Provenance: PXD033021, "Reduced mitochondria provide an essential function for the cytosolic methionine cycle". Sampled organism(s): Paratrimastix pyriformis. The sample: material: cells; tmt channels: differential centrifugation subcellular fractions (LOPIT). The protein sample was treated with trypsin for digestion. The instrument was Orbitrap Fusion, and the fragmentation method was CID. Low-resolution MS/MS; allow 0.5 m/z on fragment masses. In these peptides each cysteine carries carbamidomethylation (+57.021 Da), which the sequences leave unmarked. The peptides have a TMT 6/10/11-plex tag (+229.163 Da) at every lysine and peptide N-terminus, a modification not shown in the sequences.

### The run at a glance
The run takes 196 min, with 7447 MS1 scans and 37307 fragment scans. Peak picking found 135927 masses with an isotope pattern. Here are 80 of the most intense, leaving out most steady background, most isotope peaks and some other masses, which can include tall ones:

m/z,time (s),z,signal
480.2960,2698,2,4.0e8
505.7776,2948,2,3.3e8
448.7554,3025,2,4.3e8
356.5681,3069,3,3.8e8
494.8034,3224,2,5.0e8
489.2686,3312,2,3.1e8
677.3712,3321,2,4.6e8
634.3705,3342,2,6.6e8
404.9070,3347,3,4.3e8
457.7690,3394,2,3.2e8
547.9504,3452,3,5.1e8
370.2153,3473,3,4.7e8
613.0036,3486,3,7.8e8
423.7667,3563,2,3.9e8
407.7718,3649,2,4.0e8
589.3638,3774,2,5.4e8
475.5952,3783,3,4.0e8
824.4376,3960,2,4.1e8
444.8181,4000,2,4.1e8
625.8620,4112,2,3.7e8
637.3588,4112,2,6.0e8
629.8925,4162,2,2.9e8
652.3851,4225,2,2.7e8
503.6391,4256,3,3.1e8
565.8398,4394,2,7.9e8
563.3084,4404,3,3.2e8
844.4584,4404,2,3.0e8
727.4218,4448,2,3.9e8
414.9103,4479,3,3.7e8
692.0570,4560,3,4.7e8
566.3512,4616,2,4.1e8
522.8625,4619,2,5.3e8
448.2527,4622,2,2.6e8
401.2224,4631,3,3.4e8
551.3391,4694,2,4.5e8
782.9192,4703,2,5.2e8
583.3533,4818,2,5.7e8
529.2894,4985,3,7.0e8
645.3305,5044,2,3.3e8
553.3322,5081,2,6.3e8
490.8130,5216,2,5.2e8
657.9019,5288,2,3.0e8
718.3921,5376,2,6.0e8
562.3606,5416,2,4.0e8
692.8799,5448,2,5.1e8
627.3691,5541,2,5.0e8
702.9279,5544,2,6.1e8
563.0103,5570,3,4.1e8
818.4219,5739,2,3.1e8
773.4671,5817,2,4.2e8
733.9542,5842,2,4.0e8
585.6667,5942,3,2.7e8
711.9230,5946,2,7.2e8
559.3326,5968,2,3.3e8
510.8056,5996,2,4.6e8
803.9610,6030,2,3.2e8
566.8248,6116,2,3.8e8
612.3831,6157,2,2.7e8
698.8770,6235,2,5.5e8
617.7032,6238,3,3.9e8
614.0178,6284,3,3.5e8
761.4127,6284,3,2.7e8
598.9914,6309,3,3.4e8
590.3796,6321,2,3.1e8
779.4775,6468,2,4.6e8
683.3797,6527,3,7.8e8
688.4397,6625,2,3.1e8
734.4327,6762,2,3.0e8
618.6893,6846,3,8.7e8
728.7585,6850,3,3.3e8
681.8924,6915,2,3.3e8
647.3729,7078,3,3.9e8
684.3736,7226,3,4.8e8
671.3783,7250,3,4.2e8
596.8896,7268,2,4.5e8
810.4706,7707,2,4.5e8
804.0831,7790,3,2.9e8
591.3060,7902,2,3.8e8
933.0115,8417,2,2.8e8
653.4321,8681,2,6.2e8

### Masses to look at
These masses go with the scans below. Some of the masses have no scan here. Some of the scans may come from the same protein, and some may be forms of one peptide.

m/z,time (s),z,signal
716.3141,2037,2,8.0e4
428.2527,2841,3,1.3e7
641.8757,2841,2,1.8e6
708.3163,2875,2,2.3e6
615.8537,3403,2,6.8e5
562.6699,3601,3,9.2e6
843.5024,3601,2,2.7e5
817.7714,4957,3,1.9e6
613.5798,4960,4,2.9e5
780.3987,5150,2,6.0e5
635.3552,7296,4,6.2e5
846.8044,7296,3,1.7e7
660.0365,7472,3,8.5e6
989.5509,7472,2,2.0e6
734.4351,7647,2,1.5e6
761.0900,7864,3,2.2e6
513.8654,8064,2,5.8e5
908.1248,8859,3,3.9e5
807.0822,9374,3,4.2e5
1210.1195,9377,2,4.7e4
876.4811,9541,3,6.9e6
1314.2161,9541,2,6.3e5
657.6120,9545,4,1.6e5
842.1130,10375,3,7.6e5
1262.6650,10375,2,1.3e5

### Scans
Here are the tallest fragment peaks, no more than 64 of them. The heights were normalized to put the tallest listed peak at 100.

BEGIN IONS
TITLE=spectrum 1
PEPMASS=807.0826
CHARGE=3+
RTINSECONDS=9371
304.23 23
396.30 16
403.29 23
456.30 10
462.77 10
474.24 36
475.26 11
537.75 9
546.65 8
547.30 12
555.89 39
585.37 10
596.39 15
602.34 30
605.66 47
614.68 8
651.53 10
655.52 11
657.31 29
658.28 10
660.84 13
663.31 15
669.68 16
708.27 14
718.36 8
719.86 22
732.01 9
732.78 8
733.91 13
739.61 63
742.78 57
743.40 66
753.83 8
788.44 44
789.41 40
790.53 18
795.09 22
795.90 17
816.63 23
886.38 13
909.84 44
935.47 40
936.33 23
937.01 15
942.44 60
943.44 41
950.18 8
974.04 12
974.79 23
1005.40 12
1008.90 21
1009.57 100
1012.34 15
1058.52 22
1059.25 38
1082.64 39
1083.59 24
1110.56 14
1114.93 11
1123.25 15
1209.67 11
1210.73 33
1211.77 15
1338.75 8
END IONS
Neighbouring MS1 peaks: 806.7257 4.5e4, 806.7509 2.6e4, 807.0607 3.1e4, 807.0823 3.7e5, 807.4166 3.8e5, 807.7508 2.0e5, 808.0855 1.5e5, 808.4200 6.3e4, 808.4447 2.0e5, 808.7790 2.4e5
Fragment ions: {"y2 +ER": 304.23, "y3 +V": 403.29, "y4 +A": 474.24, "y5 +Q": 602.34, "y6 +W": 788.44, "y7 +F": 935.47, "y8 +F": 1082.64, "y9 +Q": 1210.73, "y10++ +V": 655.52, "y12++ +PA": 739.61, "b3 +YYT": 657.31, "b6 +PST": 942.44, "b8 +PA": 1110.56, "b8++": 555.89, "b9 +V": 1209.67, "b10++ +Q": 669.68, "b11++ +F": 742.78, "b12++ +F": 816.63, "b13++ +W": 909.84, "b15++ +QA": 1008.90, "b16++ +V": 1058.52, "b17++ +E": 1123.25, "y4-H2O": 456.30, "b9-H2O++": 596.39, "b11-H2O++": 733.91, "b9++ or y9++": 605.66, "y4 M+1": 475.26, "b3 M+1": 658.28, "y7 M+1": 936.33, "b6 M+1": 943.44, "y8 M+1": 1083.59, "y9 M+1": 1211.77}
Likeliest peptide: YYTPSTPAVQFFWQAVER [very strong]
Source protein: HECT-type E3 ubiquitin transferase (PAPYR_297, A0ABQ8V1V1)

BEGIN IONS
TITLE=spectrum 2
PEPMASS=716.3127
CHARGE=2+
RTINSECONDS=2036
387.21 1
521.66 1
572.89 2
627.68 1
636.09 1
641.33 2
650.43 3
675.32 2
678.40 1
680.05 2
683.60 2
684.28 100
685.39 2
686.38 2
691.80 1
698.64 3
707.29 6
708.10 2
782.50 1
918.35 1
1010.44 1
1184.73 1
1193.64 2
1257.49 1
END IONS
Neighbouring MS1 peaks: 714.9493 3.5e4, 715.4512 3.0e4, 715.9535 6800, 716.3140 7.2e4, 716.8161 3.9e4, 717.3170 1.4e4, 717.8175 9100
Fragment ions: {"b3 +QYE": 650.43, "precursor-H2O++": 707.29}
Likeliest peptide: QYEM(+15.99)GQCDR [strong]
Source protein: Splicing factor U2af 38 kDa subunit (PAPYR_5106, A0ABQ8UJR6)

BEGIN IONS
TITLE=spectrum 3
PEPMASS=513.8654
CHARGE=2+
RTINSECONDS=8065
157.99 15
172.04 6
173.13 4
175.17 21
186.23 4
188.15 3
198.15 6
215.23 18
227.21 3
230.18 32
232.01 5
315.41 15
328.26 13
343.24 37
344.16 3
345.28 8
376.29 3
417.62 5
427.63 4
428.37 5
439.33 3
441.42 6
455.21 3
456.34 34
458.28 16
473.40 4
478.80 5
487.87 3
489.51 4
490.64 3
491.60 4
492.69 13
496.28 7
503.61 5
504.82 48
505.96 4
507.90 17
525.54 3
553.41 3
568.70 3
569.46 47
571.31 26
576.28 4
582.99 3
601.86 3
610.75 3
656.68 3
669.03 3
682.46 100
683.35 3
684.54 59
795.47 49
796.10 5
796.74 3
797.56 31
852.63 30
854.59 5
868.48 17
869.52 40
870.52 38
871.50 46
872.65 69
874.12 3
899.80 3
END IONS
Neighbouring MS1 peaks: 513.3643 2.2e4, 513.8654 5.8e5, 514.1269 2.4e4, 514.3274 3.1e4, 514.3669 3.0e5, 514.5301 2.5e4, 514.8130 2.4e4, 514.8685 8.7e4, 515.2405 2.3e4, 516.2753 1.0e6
Fragment ions: {"y1 +R": 175.17, "y2 +G": 232.01, "y3 +L": 345.28, "y4 +L": 458.28, "y5 +L": 571.31, "y6 +L": 684.54, "b1 +L": 343.24, "b2 +L": 456.34, "b3 +L": 569.46, "b4 +L": 682.46, "b5 +L": 795.47, "b6 +G": 852.63, "y3-NH3": 328.26, "y5-H2O": 553.41, "a1": 315.41, "a2": 428.37, "precursor-H2O++": 504.82, "b4 M+1": 683.35}
Likeliest peptide: LLLLLGR [very strong]
Source protein: Activating signal cointegrator complex subunit 2 (PAPYR_3510, A0ABQ8UNR8)

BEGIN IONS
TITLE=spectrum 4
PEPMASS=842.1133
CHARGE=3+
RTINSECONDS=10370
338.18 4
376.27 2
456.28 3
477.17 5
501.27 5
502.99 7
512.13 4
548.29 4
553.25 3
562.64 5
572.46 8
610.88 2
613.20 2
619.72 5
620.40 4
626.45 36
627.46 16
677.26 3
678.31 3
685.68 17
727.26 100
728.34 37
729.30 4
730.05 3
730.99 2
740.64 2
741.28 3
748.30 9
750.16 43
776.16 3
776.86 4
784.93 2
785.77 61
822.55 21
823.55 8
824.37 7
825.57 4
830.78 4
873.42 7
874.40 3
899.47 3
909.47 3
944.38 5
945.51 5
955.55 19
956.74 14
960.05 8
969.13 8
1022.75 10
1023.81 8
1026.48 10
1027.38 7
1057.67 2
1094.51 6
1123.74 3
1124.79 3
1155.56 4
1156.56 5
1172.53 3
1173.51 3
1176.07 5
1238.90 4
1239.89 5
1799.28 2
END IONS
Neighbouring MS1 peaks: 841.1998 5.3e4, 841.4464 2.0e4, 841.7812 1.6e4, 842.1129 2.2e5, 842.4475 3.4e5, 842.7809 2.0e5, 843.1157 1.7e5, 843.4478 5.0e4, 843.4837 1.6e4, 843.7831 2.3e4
Fragment ions: {"y2 +YR": 338.18, "y3 +Y": 501.27, "y5 +PE": 727.26, "y7 +ID": 955.55, "y8 +A": 1026.48, "y9 +E": 1155.56, "b2 +LL": 456.28, "b4 +GL": 626.45, "b6 +PV": 822.55, "b7 +S": 909.47, "b8 +L": 1022.75, "b9 +T": 1123.74, "b10 +D": 1238.90, "b11++ +M": 685.68, "b12++ +E": 750.16, "b13++ +A": 785.77, "b15++ +ID": 899.47, "y4-NH3": 613.20, "b10-H2O++": 610.88, "b4 M+1": 627.46, "y5 M+1": 728.34, "b6 M+1": 823.55, "y7 M+1": 956.74, "b8 M+1": 1023.81, "y8 M+1": 1027.38}
Likeliest peptide: LLGLPVSLTDMEAIDPEYYR [very strong]
Source protein: HECT-type E3 ubiquitin transferase (PAPYR_297, A0ABQ8V1V1)

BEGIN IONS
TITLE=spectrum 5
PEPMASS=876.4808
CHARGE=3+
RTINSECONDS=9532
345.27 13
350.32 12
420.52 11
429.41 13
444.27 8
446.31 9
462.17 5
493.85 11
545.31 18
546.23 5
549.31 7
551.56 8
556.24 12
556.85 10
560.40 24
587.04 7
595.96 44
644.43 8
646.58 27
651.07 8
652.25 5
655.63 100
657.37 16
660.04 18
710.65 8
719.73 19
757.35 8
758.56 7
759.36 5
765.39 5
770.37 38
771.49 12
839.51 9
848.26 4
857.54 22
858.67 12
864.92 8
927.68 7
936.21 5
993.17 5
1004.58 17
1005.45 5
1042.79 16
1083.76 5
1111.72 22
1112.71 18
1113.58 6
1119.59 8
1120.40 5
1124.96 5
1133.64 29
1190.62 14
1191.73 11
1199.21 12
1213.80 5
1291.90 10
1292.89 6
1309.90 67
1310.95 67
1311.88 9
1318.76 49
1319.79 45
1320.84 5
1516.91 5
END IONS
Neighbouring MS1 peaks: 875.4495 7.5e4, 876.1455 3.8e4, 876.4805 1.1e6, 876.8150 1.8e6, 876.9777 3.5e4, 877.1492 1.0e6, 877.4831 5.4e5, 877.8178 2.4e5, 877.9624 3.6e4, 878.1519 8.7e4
Fragment ions: {"y4": 444.27, "y5 +T": 545.31, "y6 +V": 644.43, "y9 +GLL": 927.68, "y11 +PS": 1111.72, "y11++": 556.24, "y13 +PT": 1309.90, "y13++": 655.63, "y14++ +Q": 719.73, "b2 +DT": 446.31, "b4 +PN": 657.37, "b5 +L": 770.37, "b6 +S": 857.54, "b6++": 429.41, "b7 +F": 1004.58, "b8 +D": 1119.59, "b8++": 560.40, "b9 +A": 1190.62, "b9++": 595.96, "b10 +Q": 1318.76, "b10++": 660.04, "b12 +PT": 1516.91, "b16++": 936.21, "y13-H2O++": 646.58, "y14-H2O++": 710.65, "b6-H2O": 839.51, "b19-H2O++": 1083.76, "y3 or b1": 345.27, "y5 M+1": 546.23, "b5 M+1": 771.49, "b6 M+1": 858.67, "b7 M+1": 1005.45, "y11 M+1": 1112.71, "b8 M+1": 1120.40, "b9 M+1": 1191.73, "y13 M+1": 1310.95, "b10 M+1": 1319.79}
Likeliest peptide: DTPNLSFDAQPTPSGLLVTVLGR [very strong]
Source protein: NTF2-related export protein (PAPYR_9202, A0ABQ8UG37)

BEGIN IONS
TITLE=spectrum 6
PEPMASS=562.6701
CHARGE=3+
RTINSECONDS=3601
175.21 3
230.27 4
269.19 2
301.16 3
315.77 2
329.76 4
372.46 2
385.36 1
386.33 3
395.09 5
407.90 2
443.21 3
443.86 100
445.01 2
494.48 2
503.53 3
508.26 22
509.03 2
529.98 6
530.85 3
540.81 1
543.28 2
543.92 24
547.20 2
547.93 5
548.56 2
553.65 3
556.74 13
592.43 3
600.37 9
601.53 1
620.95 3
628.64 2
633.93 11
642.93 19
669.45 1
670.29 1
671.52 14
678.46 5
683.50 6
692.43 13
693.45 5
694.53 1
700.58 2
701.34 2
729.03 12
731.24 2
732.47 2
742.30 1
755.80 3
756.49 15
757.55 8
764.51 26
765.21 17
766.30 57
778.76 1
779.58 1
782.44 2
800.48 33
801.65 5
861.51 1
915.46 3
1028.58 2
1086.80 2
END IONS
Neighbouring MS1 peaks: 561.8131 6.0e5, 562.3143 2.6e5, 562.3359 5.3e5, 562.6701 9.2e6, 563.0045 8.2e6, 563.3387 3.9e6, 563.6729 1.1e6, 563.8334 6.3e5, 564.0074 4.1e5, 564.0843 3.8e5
Fragment ions: {"y1 +R": 175.21, "y4 +TVQ": 503.53, "y5 +P": 600.37, "y6 +A": 671.52, "y7 +E": 800.48, "y8 +D": 915.46, "y9 +L": 1028.58, "b1 +A": 301.16, "b2++ +K": 329.76, "b3++ +L": 386.33, "b4++ +D": 443.86, "b5++ +E": 508.26, "b6++ +A": 543.92, "b7++ +P": 592.43, "b8++ +T": 642.93, "b9++ +V": 692.43, "b10++ +Q": 756.49, "b8-H2O++": 633.93, "precursor-H2O+++": 556.74, "y5 M+1": 601.53, "y7 M+1": 801.65}
Likeliest peptide: AKLDEAPTVQR [very strong]
Source protein: NTF2-related export protein (PAPYR_9202, A0ABQ8UG37)

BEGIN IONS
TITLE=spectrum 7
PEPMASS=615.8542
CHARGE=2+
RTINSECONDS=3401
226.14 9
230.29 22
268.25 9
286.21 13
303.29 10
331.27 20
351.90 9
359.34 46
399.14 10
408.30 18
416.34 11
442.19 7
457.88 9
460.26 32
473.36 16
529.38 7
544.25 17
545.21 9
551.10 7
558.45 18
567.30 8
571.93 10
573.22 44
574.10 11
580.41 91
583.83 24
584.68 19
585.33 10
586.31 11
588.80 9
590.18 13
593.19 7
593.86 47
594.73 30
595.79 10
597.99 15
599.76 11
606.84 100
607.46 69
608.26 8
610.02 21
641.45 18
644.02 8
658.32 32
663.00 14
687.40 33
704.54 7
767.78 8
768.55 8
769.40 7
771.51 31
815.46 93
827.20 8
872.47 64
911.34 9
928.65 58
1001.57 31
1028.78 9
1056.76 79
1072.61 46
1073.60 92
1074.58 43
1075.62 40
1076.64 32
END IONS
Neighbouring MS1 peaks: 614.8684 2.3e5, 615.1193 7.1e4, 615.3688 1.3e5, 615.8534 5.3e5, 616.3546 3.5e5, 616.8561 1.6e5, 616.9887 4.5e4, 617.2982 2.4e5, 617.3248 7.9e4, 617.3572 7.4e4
Fragment ions: {"y2 +QR": 303.29, "y3 +L": 416.34, "y4 +Q": 544.25, "y5 +N": 658.32, "y6 +I": 771.51, "y7 +T": 872.47, "b1 +E": 359.34, "b2 +T": 460.26, "b3 +I": 573.22, "b4 +N": 687.40, "b5 +Q": 815.46, "b6 +L": 928.65, "b7 +Q": 1056.76, "y2-NH3": 286.21, "y5-NH3": 641.45, "b2-H2O": 442.19, "a1": 331.27, "precursor-H2O++": 606.84, "b3 M+1": 574.10}
Likeliest peptide: ETINQLQR [very strong]
Source protein: Vacuolar protein 8 (PAPYR_2405, A0ABQ8UQA5)

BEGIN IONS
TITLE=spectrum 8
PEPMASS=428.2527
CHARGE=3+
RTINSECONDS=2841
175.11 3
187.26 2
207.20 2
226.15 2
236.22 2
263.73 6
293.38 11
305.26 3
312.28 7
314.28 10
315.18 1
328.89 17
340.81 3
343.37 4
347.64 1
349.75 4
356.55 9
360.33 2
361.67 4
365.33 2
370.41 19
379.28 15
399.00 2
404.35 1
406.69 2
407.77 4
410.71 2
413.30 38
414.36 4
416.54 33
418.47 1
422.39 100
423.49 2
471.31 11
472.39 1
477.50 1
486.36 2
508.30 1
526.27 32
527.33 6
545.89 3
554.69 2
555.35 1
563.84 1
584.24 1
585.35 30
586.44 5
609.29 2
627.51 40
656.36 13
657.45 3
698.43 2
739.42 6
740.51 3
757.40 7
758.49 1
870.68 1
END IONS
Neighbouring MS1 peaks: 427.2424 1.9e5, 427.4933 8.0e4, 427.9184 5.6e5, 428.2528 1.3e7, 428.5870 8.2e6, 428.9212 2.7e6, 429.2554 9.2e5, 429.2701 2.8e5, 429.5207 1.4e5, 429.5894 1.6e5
Fragment ions: {"y1 +R": 175.11, "y2 +H": 312.28, "y3 +T": 413.30, "y3++": 207.20, "y4 +L": 526.27, "y4++": 263.73, "y5 +T": 627.51, "y5++": 314.28, "y6 +A": 698.43, "y6++": 349.75, "b1 +L": 343.37, "b2 +Q": 471.31, "b3 +N": 585.35, "b3++": 293.38, "b4 +A": 656.36, "b4++": 328.89, "b5 +T": 757.40, "b5++": 379.28, "b7++ +LT": 486.36, "y5-H2O++": 305.26, "y6-H2O++": 340.81, "b5-H2O": 739.42, "b5-H2O++": 370.41, "b8-H2O++": 545.89, "precursor-H2O+++": 422.39, "y3 M+1": 414.36, "b2 M+1": 472.39, "y4 M+1": 527.33, "b3 M+1": 586.44, "b4 M+1": 657.45, "b5-H2O M+1": 740.51, "b5 M+1": 758.49}
Likeliest peptide: LQNATLTHR [very strong]
Source protein: Small nuclear ribonucleoprotein Sm D3 (PAPYR_3121, A0ABQ8UPX6)

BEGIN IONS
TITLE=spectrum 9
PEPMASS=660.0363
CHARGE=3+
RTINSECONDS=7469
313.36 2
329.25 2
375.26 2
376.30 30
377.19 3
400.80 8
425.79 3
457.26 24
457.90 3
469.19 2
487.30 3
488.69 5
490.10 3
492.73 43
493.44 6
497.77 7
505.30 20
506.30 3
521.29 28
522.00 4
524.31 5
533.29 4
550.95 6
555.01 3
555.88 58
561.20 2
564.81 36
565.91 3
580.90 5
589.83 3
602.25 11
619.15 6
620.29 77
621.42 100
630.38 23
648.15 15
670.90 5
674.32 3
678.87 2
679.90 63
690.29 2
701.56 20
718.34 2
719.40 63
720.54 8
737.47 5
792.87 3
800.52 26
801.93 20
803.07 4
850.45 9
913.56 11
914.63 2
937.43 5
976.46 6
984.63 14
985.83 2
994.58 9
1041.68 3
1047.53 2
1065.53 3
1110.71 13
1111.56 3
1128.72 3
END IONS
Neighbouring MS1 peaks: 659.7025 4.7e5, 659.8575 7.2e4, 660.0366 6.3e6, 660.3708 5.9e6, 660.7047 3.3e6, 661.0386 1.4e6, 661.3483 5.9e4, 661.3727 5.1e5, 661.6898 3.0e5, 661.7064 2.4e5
Fragment ions: {"y1 +K": 376.30, "y2 +E": 505.30, "y3 +D": 620.29, "y4 +V": 719.40, "y5 +M": 850.45, "y5++": 425.79, "y6 +S": 937.43, "y7 +G": 994.58, "y7++": 497.77, "y8 +A": 1065.53, "y8++": 533.29, "y9++ +L": 589.83, "b1 +V": 329.25, "b6": 800.52, "b7 +L": 913.56, "b7++": 457.26, "b8 +A": 984.63, "b8++": 492.73, "b9 +G": 1041.68, "b9++": 521.29, "b10 +S": 1128.72, "b10++": 564.81, "b12++ +MV": 679.90, "b13++ +D": 737.47, "b14++ +E": 801.93, "y2-H2O": 487.30, "y3-H2O": 602.25, "y7-H2O": 976.46, "y8-H2O": 1047.53, "b10-H2O": 1110.71, "b10-H2O++": 555.88, "b11-H2O++": 621.42, "b11++ or y10-H2O++": 630.38, "b5 or y4-H2O": 701.56, "y1 M+1": 377.19, "y2 M+1": 506.30, "y4 M+1": 720.54, "b7 M+1": 914.63, "b8 M+1": 985.83, "b10-H2O M+1": 1111.56}
Likeliest peptide: VSDGLVLAGSMVDEK [very strong]
Source protein: 25.3 kDa vesicle transport protein (PAPYR_937, A0ABQ8UT58)

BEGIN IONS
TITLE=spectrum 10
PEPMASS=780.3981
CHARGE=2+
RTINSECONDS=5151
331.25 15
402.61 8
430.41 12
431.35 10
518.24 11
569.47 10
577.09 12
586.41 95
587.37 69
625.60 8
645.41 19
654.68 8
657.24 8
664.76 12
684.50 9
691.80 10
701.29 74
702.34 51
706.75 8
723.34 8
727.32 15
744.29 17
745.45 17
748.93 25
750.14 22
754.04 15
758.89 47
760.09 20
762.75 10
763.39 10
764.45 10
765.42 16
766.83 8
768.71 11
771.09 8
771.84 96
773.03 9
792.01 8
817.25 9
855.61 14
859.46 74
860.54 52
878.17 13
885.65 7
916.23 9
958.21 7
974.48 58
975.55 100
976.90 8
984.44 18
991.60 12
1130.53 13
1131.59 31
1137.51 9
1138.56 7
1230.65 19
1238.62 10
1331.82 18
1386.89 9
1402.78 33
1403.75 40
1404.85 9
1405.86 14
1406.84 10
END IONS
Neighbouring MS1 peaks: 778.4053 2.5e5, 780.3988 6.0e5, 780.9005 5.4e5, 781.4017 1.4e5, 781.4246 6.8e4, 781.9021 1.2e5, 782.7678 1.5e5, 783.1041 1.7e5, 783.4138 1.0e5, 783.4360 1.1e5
Fragment ions: {"y4": 586.41, "y5 +D": 701.29, "y9": 1130.53, "b1 +T": 331.25, "b2 +V": 430.41, "b4 +SQ": 645.41, "b5 +V": 744.29, "b6 +D": 859.46, "b7 +D": 974.48, "b8 +Y": 1137.51, "b9 +T": 1238.62, "b5-NH3": 727.32, "precursor-H2O++": 771.84, "b6 M+1": 860.54, "b8 M+1": 1138.56}
Likeliest peptide: TVSQVDDYTFR [very strong]
Source protein: HECT-type E3 ubiquitin transferase (PAPYR_297, A0ABQ8V1V1)

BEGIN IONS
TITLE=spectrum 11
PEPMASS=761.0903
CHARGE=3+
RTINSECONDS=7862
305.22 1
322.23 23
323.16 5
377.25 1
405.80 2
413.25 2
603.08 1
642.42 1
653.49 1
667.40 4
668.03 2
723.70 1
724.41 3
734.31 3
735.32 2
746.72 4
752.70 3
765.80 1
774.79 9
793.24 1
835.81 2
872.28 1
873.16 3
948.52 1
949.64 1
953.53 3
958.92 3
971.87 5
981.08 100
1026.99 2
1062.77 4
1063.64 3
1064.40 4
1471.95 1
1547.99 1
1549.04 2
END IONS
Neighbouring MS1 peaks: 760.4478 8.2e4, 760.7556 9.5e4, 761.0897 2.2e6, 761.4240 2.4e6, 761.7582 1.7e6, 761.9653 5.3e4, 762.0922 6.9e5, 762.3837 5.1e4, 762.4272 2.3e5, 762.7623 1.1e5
Fragment ions: {"y2 +FR": 322.23, "y6": 734.31, "y13": 1471.95, "b10++": 667.40, "b11++ +L": 724.41, "b12 +T": 1547.99, "b12++": 774.79, "b16-H2O++": 971.87}
Likeliest peptide: FYGGRPILAELTPVTDFR [strong]
Source protein: Splicing factor U2af 38 kDa subunit (PAPYR_5106, A0ABQ8UJR6)

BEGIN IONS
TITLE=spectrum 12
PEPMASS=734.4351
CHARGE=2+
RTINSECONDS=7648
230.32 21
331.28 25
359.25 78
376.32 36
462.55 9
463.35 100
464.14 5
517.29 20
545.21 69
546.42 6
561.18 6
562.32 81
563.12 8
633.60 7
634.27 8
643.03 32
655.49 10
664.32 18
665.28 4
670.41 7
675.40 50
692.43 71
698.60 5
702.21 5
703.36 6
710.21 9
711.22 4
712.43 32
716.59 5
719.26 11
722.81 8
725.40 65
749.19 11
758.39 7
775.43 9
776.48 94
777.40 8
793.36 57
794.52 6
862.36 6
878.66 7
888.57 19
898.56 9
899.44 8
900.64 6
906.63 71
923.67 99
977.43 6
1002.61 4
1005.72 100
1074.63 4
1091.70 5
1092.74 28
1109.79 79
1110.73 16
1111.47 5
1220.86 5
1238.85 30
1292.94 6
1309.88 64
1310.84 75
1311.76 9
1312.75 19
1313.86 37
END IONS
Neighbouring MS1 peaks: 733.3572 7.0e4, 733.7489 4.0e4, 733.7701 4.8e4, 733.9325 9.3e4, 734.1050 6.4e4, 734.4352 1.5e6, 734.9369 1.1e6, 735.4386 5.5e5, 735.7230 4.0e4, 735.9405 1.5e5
Fragment ions: {"y1 +K": 376.32, "y2 +S": 463.35, "y3 +V": 562.32, "y4 +L": 675.40, "y5 +T": 776.48, "y6 +F": 923.67, "y6++": 462.55, "y7 +W": 1109.79, "b1 +E": 359.25, "b2 +W": 545.21, "b3 +F": 692.43, "b4 +T": 793.36, "b5 +L": 906.63, "b6 +V": 1005.72, "y7-H2O": 1091.70, "b4-H2O": 775.43, "b5-H2O": 888.57, "b7-H2O": 1074.63, "a1": 331.28, "a2": 517.29, "a3": 664.32, "a5": 878.66, "b7 or y7-NH3": 1092.74, "precursor-H2O++": 725.40, "y3 M+1": 563.12, "y5 M+1": 777.40, "b4 M+1": 794.52, "y7 M+1": 1110.73}
Likeliest peptide: EWFTLVSK [very strong]
Source protein: HECT-type E3 ubiquitin transferase (PAPYR_297, A0ABQ8V1V1)

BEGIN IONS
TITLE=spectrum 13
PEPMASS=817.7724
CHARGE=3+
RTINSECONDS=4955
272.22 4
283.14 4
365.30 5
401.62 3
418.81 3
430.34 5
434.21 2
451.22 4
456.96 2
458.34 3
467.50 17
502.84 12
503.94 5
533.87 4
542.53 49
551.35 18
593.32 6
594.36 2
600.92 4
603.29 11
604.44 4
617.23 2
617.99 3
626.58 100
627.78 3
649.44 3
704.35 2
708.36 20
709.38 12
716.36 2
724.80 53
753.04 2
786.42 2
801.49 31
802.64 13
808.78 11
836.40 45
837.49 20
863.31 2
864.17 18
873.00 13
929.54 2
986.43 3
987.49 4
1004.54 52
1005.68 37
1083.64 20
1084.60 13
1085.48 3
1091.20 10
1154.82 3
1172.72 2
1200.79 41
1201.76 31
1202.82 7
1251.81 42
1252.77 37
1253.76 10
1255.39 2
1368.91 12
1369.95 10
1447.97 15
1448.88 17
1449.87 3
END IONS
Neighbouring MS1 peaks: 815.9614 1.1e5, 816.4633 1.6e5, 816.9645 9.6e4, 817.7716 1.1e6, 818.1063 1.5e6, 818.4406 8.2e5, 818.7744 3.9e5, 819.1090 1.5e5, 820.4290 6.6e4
Fragment ions: {"y2 +PR": 272.22, "y5 +PPH": 603.29, "y6 +T": 704.35, "y7 +P": 801.49, "y8 +Q": 929.54, "y10 +PG": 1083.64, "y10++": 542.53, "y11 +A": 1154.82, "y12 +P": 1251.81, "y12++": 626.58, "y13+++ +V": 451.22, "y14 +P": 1447.97, "y14++": 724.80, "y16++ +PA": 808.78, "b2 +SI": 430.34, "b3 +Y": 593.32, "b4 +D": 708.36, "b5 +Q": 836.40, "b6++ +P": 467.50, "b7 +A": 1004.54, "b7++": 502.84, "b8++ +P": 551.35, "b9 +V": 1200.79, "b10++ +P": 649.44, "b11 +A": 1368.91, "b7-NH3": 987.49, "b12-NH3": 1448.88, "b3 M+1": 594.36, "y5 M+1": 604.44, "b4 M+1": 709.38, "y7 M+1": 802.64, "b5 M+1": 837.49, "b7 M+1": 1005.68, "y10 M+1": 1084.60, "b9 M+1": 1201.76, "y12 M+1": 1252.77, "b11 M+1": 1369.95, "b12-NH3 M+1": 1449.87}
Likeliest peptide: SIYDQPAPVPAPGQPTPPHPR [very strong]
Source protein: NTF2-related export protein (PAPYR_9202, A0ABQ8UG37)

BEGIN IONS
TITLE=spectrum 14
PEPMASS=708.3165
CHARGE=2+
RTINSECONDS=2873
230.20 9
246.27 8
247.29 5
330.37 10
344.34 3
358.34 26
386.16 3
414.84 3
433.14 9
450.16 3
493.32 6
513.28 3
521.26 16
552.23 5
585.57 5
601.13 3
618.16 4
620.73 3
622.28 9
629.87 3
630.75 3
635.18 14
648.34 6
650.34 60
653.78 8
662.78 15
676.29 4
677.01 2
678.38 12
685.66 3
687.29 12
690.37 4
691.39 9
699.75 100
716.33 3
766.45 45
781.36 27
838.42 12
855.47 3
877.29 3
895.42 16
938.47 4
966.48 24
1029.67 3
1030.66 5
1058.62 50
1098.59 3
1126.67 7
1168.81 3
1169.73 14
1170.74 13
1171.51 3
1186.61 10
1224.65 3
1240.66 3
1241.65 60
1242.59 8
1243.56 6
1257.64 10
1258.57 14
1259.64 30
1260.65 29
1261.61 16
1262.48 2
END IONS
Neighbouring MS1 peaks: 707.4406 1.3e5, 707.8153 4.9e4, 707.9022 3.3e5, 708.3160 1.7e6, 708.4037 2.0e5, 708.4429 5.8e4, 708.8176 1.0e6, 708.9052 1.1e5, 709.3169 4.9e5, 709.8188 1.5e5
Fragment ions: {"y3 +CDR": 450.16, "y5 +GQ": 635.18, "y6 +M": 766.45, "y7 +E": 895.42, "y8 +Y": 1058.62, "b1 +Q": 358.34, "b2 +Y": 521.26, "b3 +E": 650.34, "b4 +M": 781.36, "b5 +G": 838.42, "b6 +Q": 966.48, "b7 +C": 1126.67, "b8 +D": 1241.65, "y3-NH3": 433.14, "y5-NH3": 618.16, "y7-H2O": 877.29, "b8-NH3": 1224.65, "a1": 330.37, "a2": 493.32, "a3": 622.28, "a6": 938.47, "a7": 1098.59, "precursor-H2O++": 699.75, "b8 M+1": 1242.59}
Likeliest peptide: QYEMGQCDR [very strong]
Source protein: Splicing factor U2af 38 kDa subunit (PAPYR_5106, A0ABQ8UJR6)

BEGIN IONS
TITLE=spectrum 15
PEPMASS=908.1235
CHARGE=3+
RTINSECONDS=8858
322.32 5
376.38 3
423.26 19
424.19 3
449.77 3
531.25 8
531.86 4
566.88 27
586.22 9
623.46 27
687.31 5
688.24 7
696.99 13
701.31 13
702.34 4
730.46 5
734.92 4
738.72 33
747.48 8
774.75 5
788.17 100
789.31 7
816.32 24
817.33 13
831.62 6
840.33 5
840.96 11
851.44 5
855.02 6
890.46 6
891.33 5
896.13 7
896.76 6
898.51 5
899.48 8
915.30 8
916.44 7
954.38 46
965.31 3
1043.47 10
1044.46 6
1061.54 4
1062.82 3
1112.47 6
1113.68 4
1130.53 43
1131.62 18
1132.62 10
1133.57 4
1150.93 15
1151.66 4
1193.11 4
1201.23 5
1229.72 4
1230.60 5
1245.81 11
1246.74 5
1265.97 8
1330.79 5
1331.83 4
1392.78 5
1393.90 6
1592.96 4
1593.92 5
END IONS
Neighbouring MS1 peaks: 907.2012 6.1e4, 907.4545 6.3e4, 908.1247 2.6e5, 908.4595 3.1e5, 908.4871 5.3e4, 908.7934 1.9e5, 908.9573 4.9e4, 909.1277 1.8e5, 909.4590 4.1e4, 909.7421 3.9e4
Relative to scan 10, the neutral mass is about 1162.57 Da heavier. Recurring here: scan 10's y4, y5 and y9. Moved by the same mass: that scan's b2 to 1592.96 (b12 here).
Fragment ions: {"y2 +FR": 322.32, "y3 +T": 423.26, "y4 +Y": 586.22, "y5 +D": 701.31, "y6 +D": 816.32, "y7 +V": 915.30, "y8 +Q": 1043.47, "y9 +S": 1130.53, "y10 +V": 1229.72, "b4": 687.31, "b6 +PN": 898.51, "b7 +Y": 1061.54, "b7++": 531.25, "b8++ +A": 566.88, "b9 +L": 1245.81, "b9++": 623.46, "b10 +F": 1392.78, "b10++": 696.99, "b11++ +T": 747.48, "b12 +V": 1592.96, "b15++ +SQV": 954.38, "b18++ +DDY": 1150.93, "b19++ +T": 1201.23, "y9-H2O": 1112.47, "y12-H2O++": 730.46, "b12-H2O++": 788.17, "y3 M+1": 424.19, "y5 M+1": 702.34, "y6 M+1": 817.33, "y9 M+1": 1131.62, "b9 M+1": 1246.74}
Likeliest peptide: EITNPNYALFTVSQVDDYTFR [very strong]
Source protein: HECT-type E3 ubiquitin transferase (PAPYR_297, A0ABQ8V1V1)

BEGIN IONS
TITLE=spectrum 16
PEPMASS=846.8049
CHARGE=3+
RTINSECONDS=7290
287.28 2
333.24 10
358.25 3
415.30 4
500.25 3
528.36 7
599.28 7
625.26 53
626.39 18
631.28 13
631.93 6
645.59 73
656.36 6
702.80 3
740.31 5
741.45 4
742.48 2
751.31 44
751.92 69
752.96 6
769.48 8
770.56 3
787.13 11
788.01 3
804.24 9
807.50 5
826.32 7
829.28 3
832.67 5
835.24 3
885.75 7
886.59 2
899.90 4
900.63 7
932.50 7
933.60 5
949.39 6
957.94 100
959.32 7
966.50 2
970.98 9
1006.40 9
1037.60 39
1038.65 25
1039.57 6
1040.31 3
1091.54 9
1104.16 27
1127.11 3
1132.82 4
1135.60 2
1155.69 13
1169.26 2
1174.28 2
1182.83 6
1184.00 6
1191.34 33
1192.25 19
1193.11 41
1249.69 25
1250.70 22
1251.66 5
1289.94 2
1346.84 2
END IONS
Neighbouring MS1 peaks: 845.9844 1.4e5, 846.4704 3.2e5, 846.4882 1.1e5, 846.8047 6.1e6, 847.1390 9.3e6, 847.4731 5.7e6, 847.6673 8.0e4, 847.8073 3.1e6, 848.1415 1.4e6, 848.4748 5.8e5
Fragment ions: {"y3 +GTR": 333.24, "y5 +YE": 625.26, "y6 +D": 740.31, "y8 +LL": 966.50, "y9 +A": 1037.60, "y11 +PD": 1249.69, "y12++ +K": 804.24, "y13++ +Y": 885.75, "y15++ +GL": 970.98, "y16++ +A": 1006.40, "y18++ +GL": 1091.54, "b1 +G": 287.28, "b2 +A": 358.25, "b3 +G": 415.30, "b4 +L": 528.36, "b5 +A": 599.28, "b6 +G": 656.36, "b7 +L": 769.48, "b8 +Y": 932.50, "b9 +K": 1289.94, "b9++": 645.59, "b12++ +PDA": 787.13, "b15++ +LLD": 957.94, "b19++": 1182.83, "y5 M+1": 626.39, "b7 M+1": 770.56, "b8 M+1": 933.60, "y9 M+1": 1038.65, "y11 M+1": 1250.70}
Likeliest peptide: GAGLAGLYKPDALLDYEGTR [very strong]
Source protein: NTF2-related export protein (PAPYR_9202, A0ABQ8UG37)

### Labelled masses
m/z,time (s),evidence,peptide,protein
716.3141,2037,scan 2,QYEM(+15.99)GQCDR,Splicing factor U2af 38 kDa subunit (A0ABQ8UJR6)
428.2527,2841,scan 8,LQNATLTHR,Small nuclear ribonucleoprotein Sm D3 (A0ABQ8UPX6)
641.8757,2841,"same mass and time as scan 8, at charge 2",LQNATLTHR,Small nuclear ribonucleoprotein Sm D3 (A0ABQ8UPX6)
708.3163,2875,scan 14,QYEMGQCDR,Splicing factor U2af 38 kDa subunit (A0ABQ8UJR6)
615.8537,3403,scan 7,ETINQLQR,Vacuolar protein 8 (A0ABQ8UQA5)
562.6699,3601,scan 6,AKLDEAPTVQR,NTF2-related export protein (A0ABQ8UG37)
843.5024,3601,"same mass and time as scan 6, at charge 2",AKLDEAPTVQR,NTF2-related export protein (A0ABQ8UG37)
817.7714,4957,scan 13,SIYDQPAPVPAPGQPTPPHPR,NTF2-related export protein (A0ABQ8UG37)
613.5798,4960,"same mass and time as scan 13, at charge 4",SIYDQPAPVPAPGQPTPPHPR,NTF2-related export protein (A0ABQ8UG37)
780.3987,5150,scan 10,TVSQVDDYTFR,HECT-type E3 ubiquitin transferase (A0ABQ8V1V1)
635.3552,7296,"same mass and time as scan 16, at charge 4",GAGLAGLYKPDALLDYEGTR,NTF2-related export protein (A0ABQ8UG37)
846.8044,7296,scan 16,GAGLAGLYKPDALLDYEGTR,NTF2-related export protein (A0ABQ8UG37)
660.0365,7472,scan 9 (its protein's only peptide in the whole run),VSDGLVLAGSMVDEK,25.3 kDa vesicle transport protein (A0ABQ8UT58) (rests on one peptide)
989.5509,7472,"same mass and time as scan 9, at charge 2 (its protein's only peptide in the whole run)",VSDGLVLAGSMVDEK,25.3 kDa vesicle transport protein (A0ABQ8UT58) (rests on one peptide)
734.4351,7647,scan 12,EWFTLVSK,HECT-type E3 ubiquitin transferase (A0ABQ8V1V1)
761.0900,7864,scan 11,FYGGRPILAELTPVTDFR,Splicing factor U2af 38 kDa subunit (A0ABQ8UJR6)
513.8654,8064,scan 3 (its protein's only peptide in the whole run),LLLLLGR,Activating signal cointegrator complex subunit 2 (A0ABQ8UNR8) (rests on one peptide)
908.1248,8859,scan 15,EITNPNYALFTVSQVDDYTFR,HECT-type E3 ubiquitin transferase (A0ABQ8V1V1)
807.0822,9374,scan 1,YYTPSTPAVQFFWQAVER,HECT-type E3 ubiquitin transferase (A0ABQ8V1V1)
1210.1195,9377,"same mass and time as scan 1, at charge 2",YYTPSTPAVQFFWQAVER,HECT-type E3 ubiquitin transferase (A0ABQ8V1V1)
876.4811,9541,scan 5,DTPNLSFDAQPTPSGLLVTVLGR,NTF2-related export protein (A0ABQ8UG37)
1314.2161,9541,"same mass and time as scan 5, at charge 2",DTPNLSFDAQPTPSGLLVTVLGR,NTF2-related export protein (A0ABQ8UG37)
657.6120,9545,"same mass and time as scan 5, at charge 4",DTPNLSFDAQPTPSGLLVTVLGR,NTF2-related export protein (A0ABQ8UG37)
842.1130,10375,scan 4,LLGLPVSLTDMEAIDPEYYR,HECT-type E3 ubiquitin transferase (A0ABQ8V1V1)
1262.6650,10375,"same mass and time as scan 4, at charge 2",LLGLPVSLTDMEAIDPEYYR,HECT-type E3 ubiquitin transferase (A0ABQ8V1V1)

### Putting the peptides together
- Scans 1, 4, 10, 12 and 15: 5 peptides of HECT-type E3 ubiquitin transferase (PAPYR_297, A0ABQ8V1V1). These scans cover residues 458-486, 530-549 and 663-680 of its 767 residues.
- Scans 2, 11 and 14: 2 peptides of Splicing factor U2af 38 kDa subunit (PAPYR_5106, A0ABQ8UJR6). These scans cover residues 133-150 and 156-164 of its 312 residues.
- Scans 5, 6, 13 and 16: 4 peptides of NTF2-related export protein (PAPYR_9202, A0ABQ8UG37). These scans cover residues 18-58 and 67-100 of its 137 residues.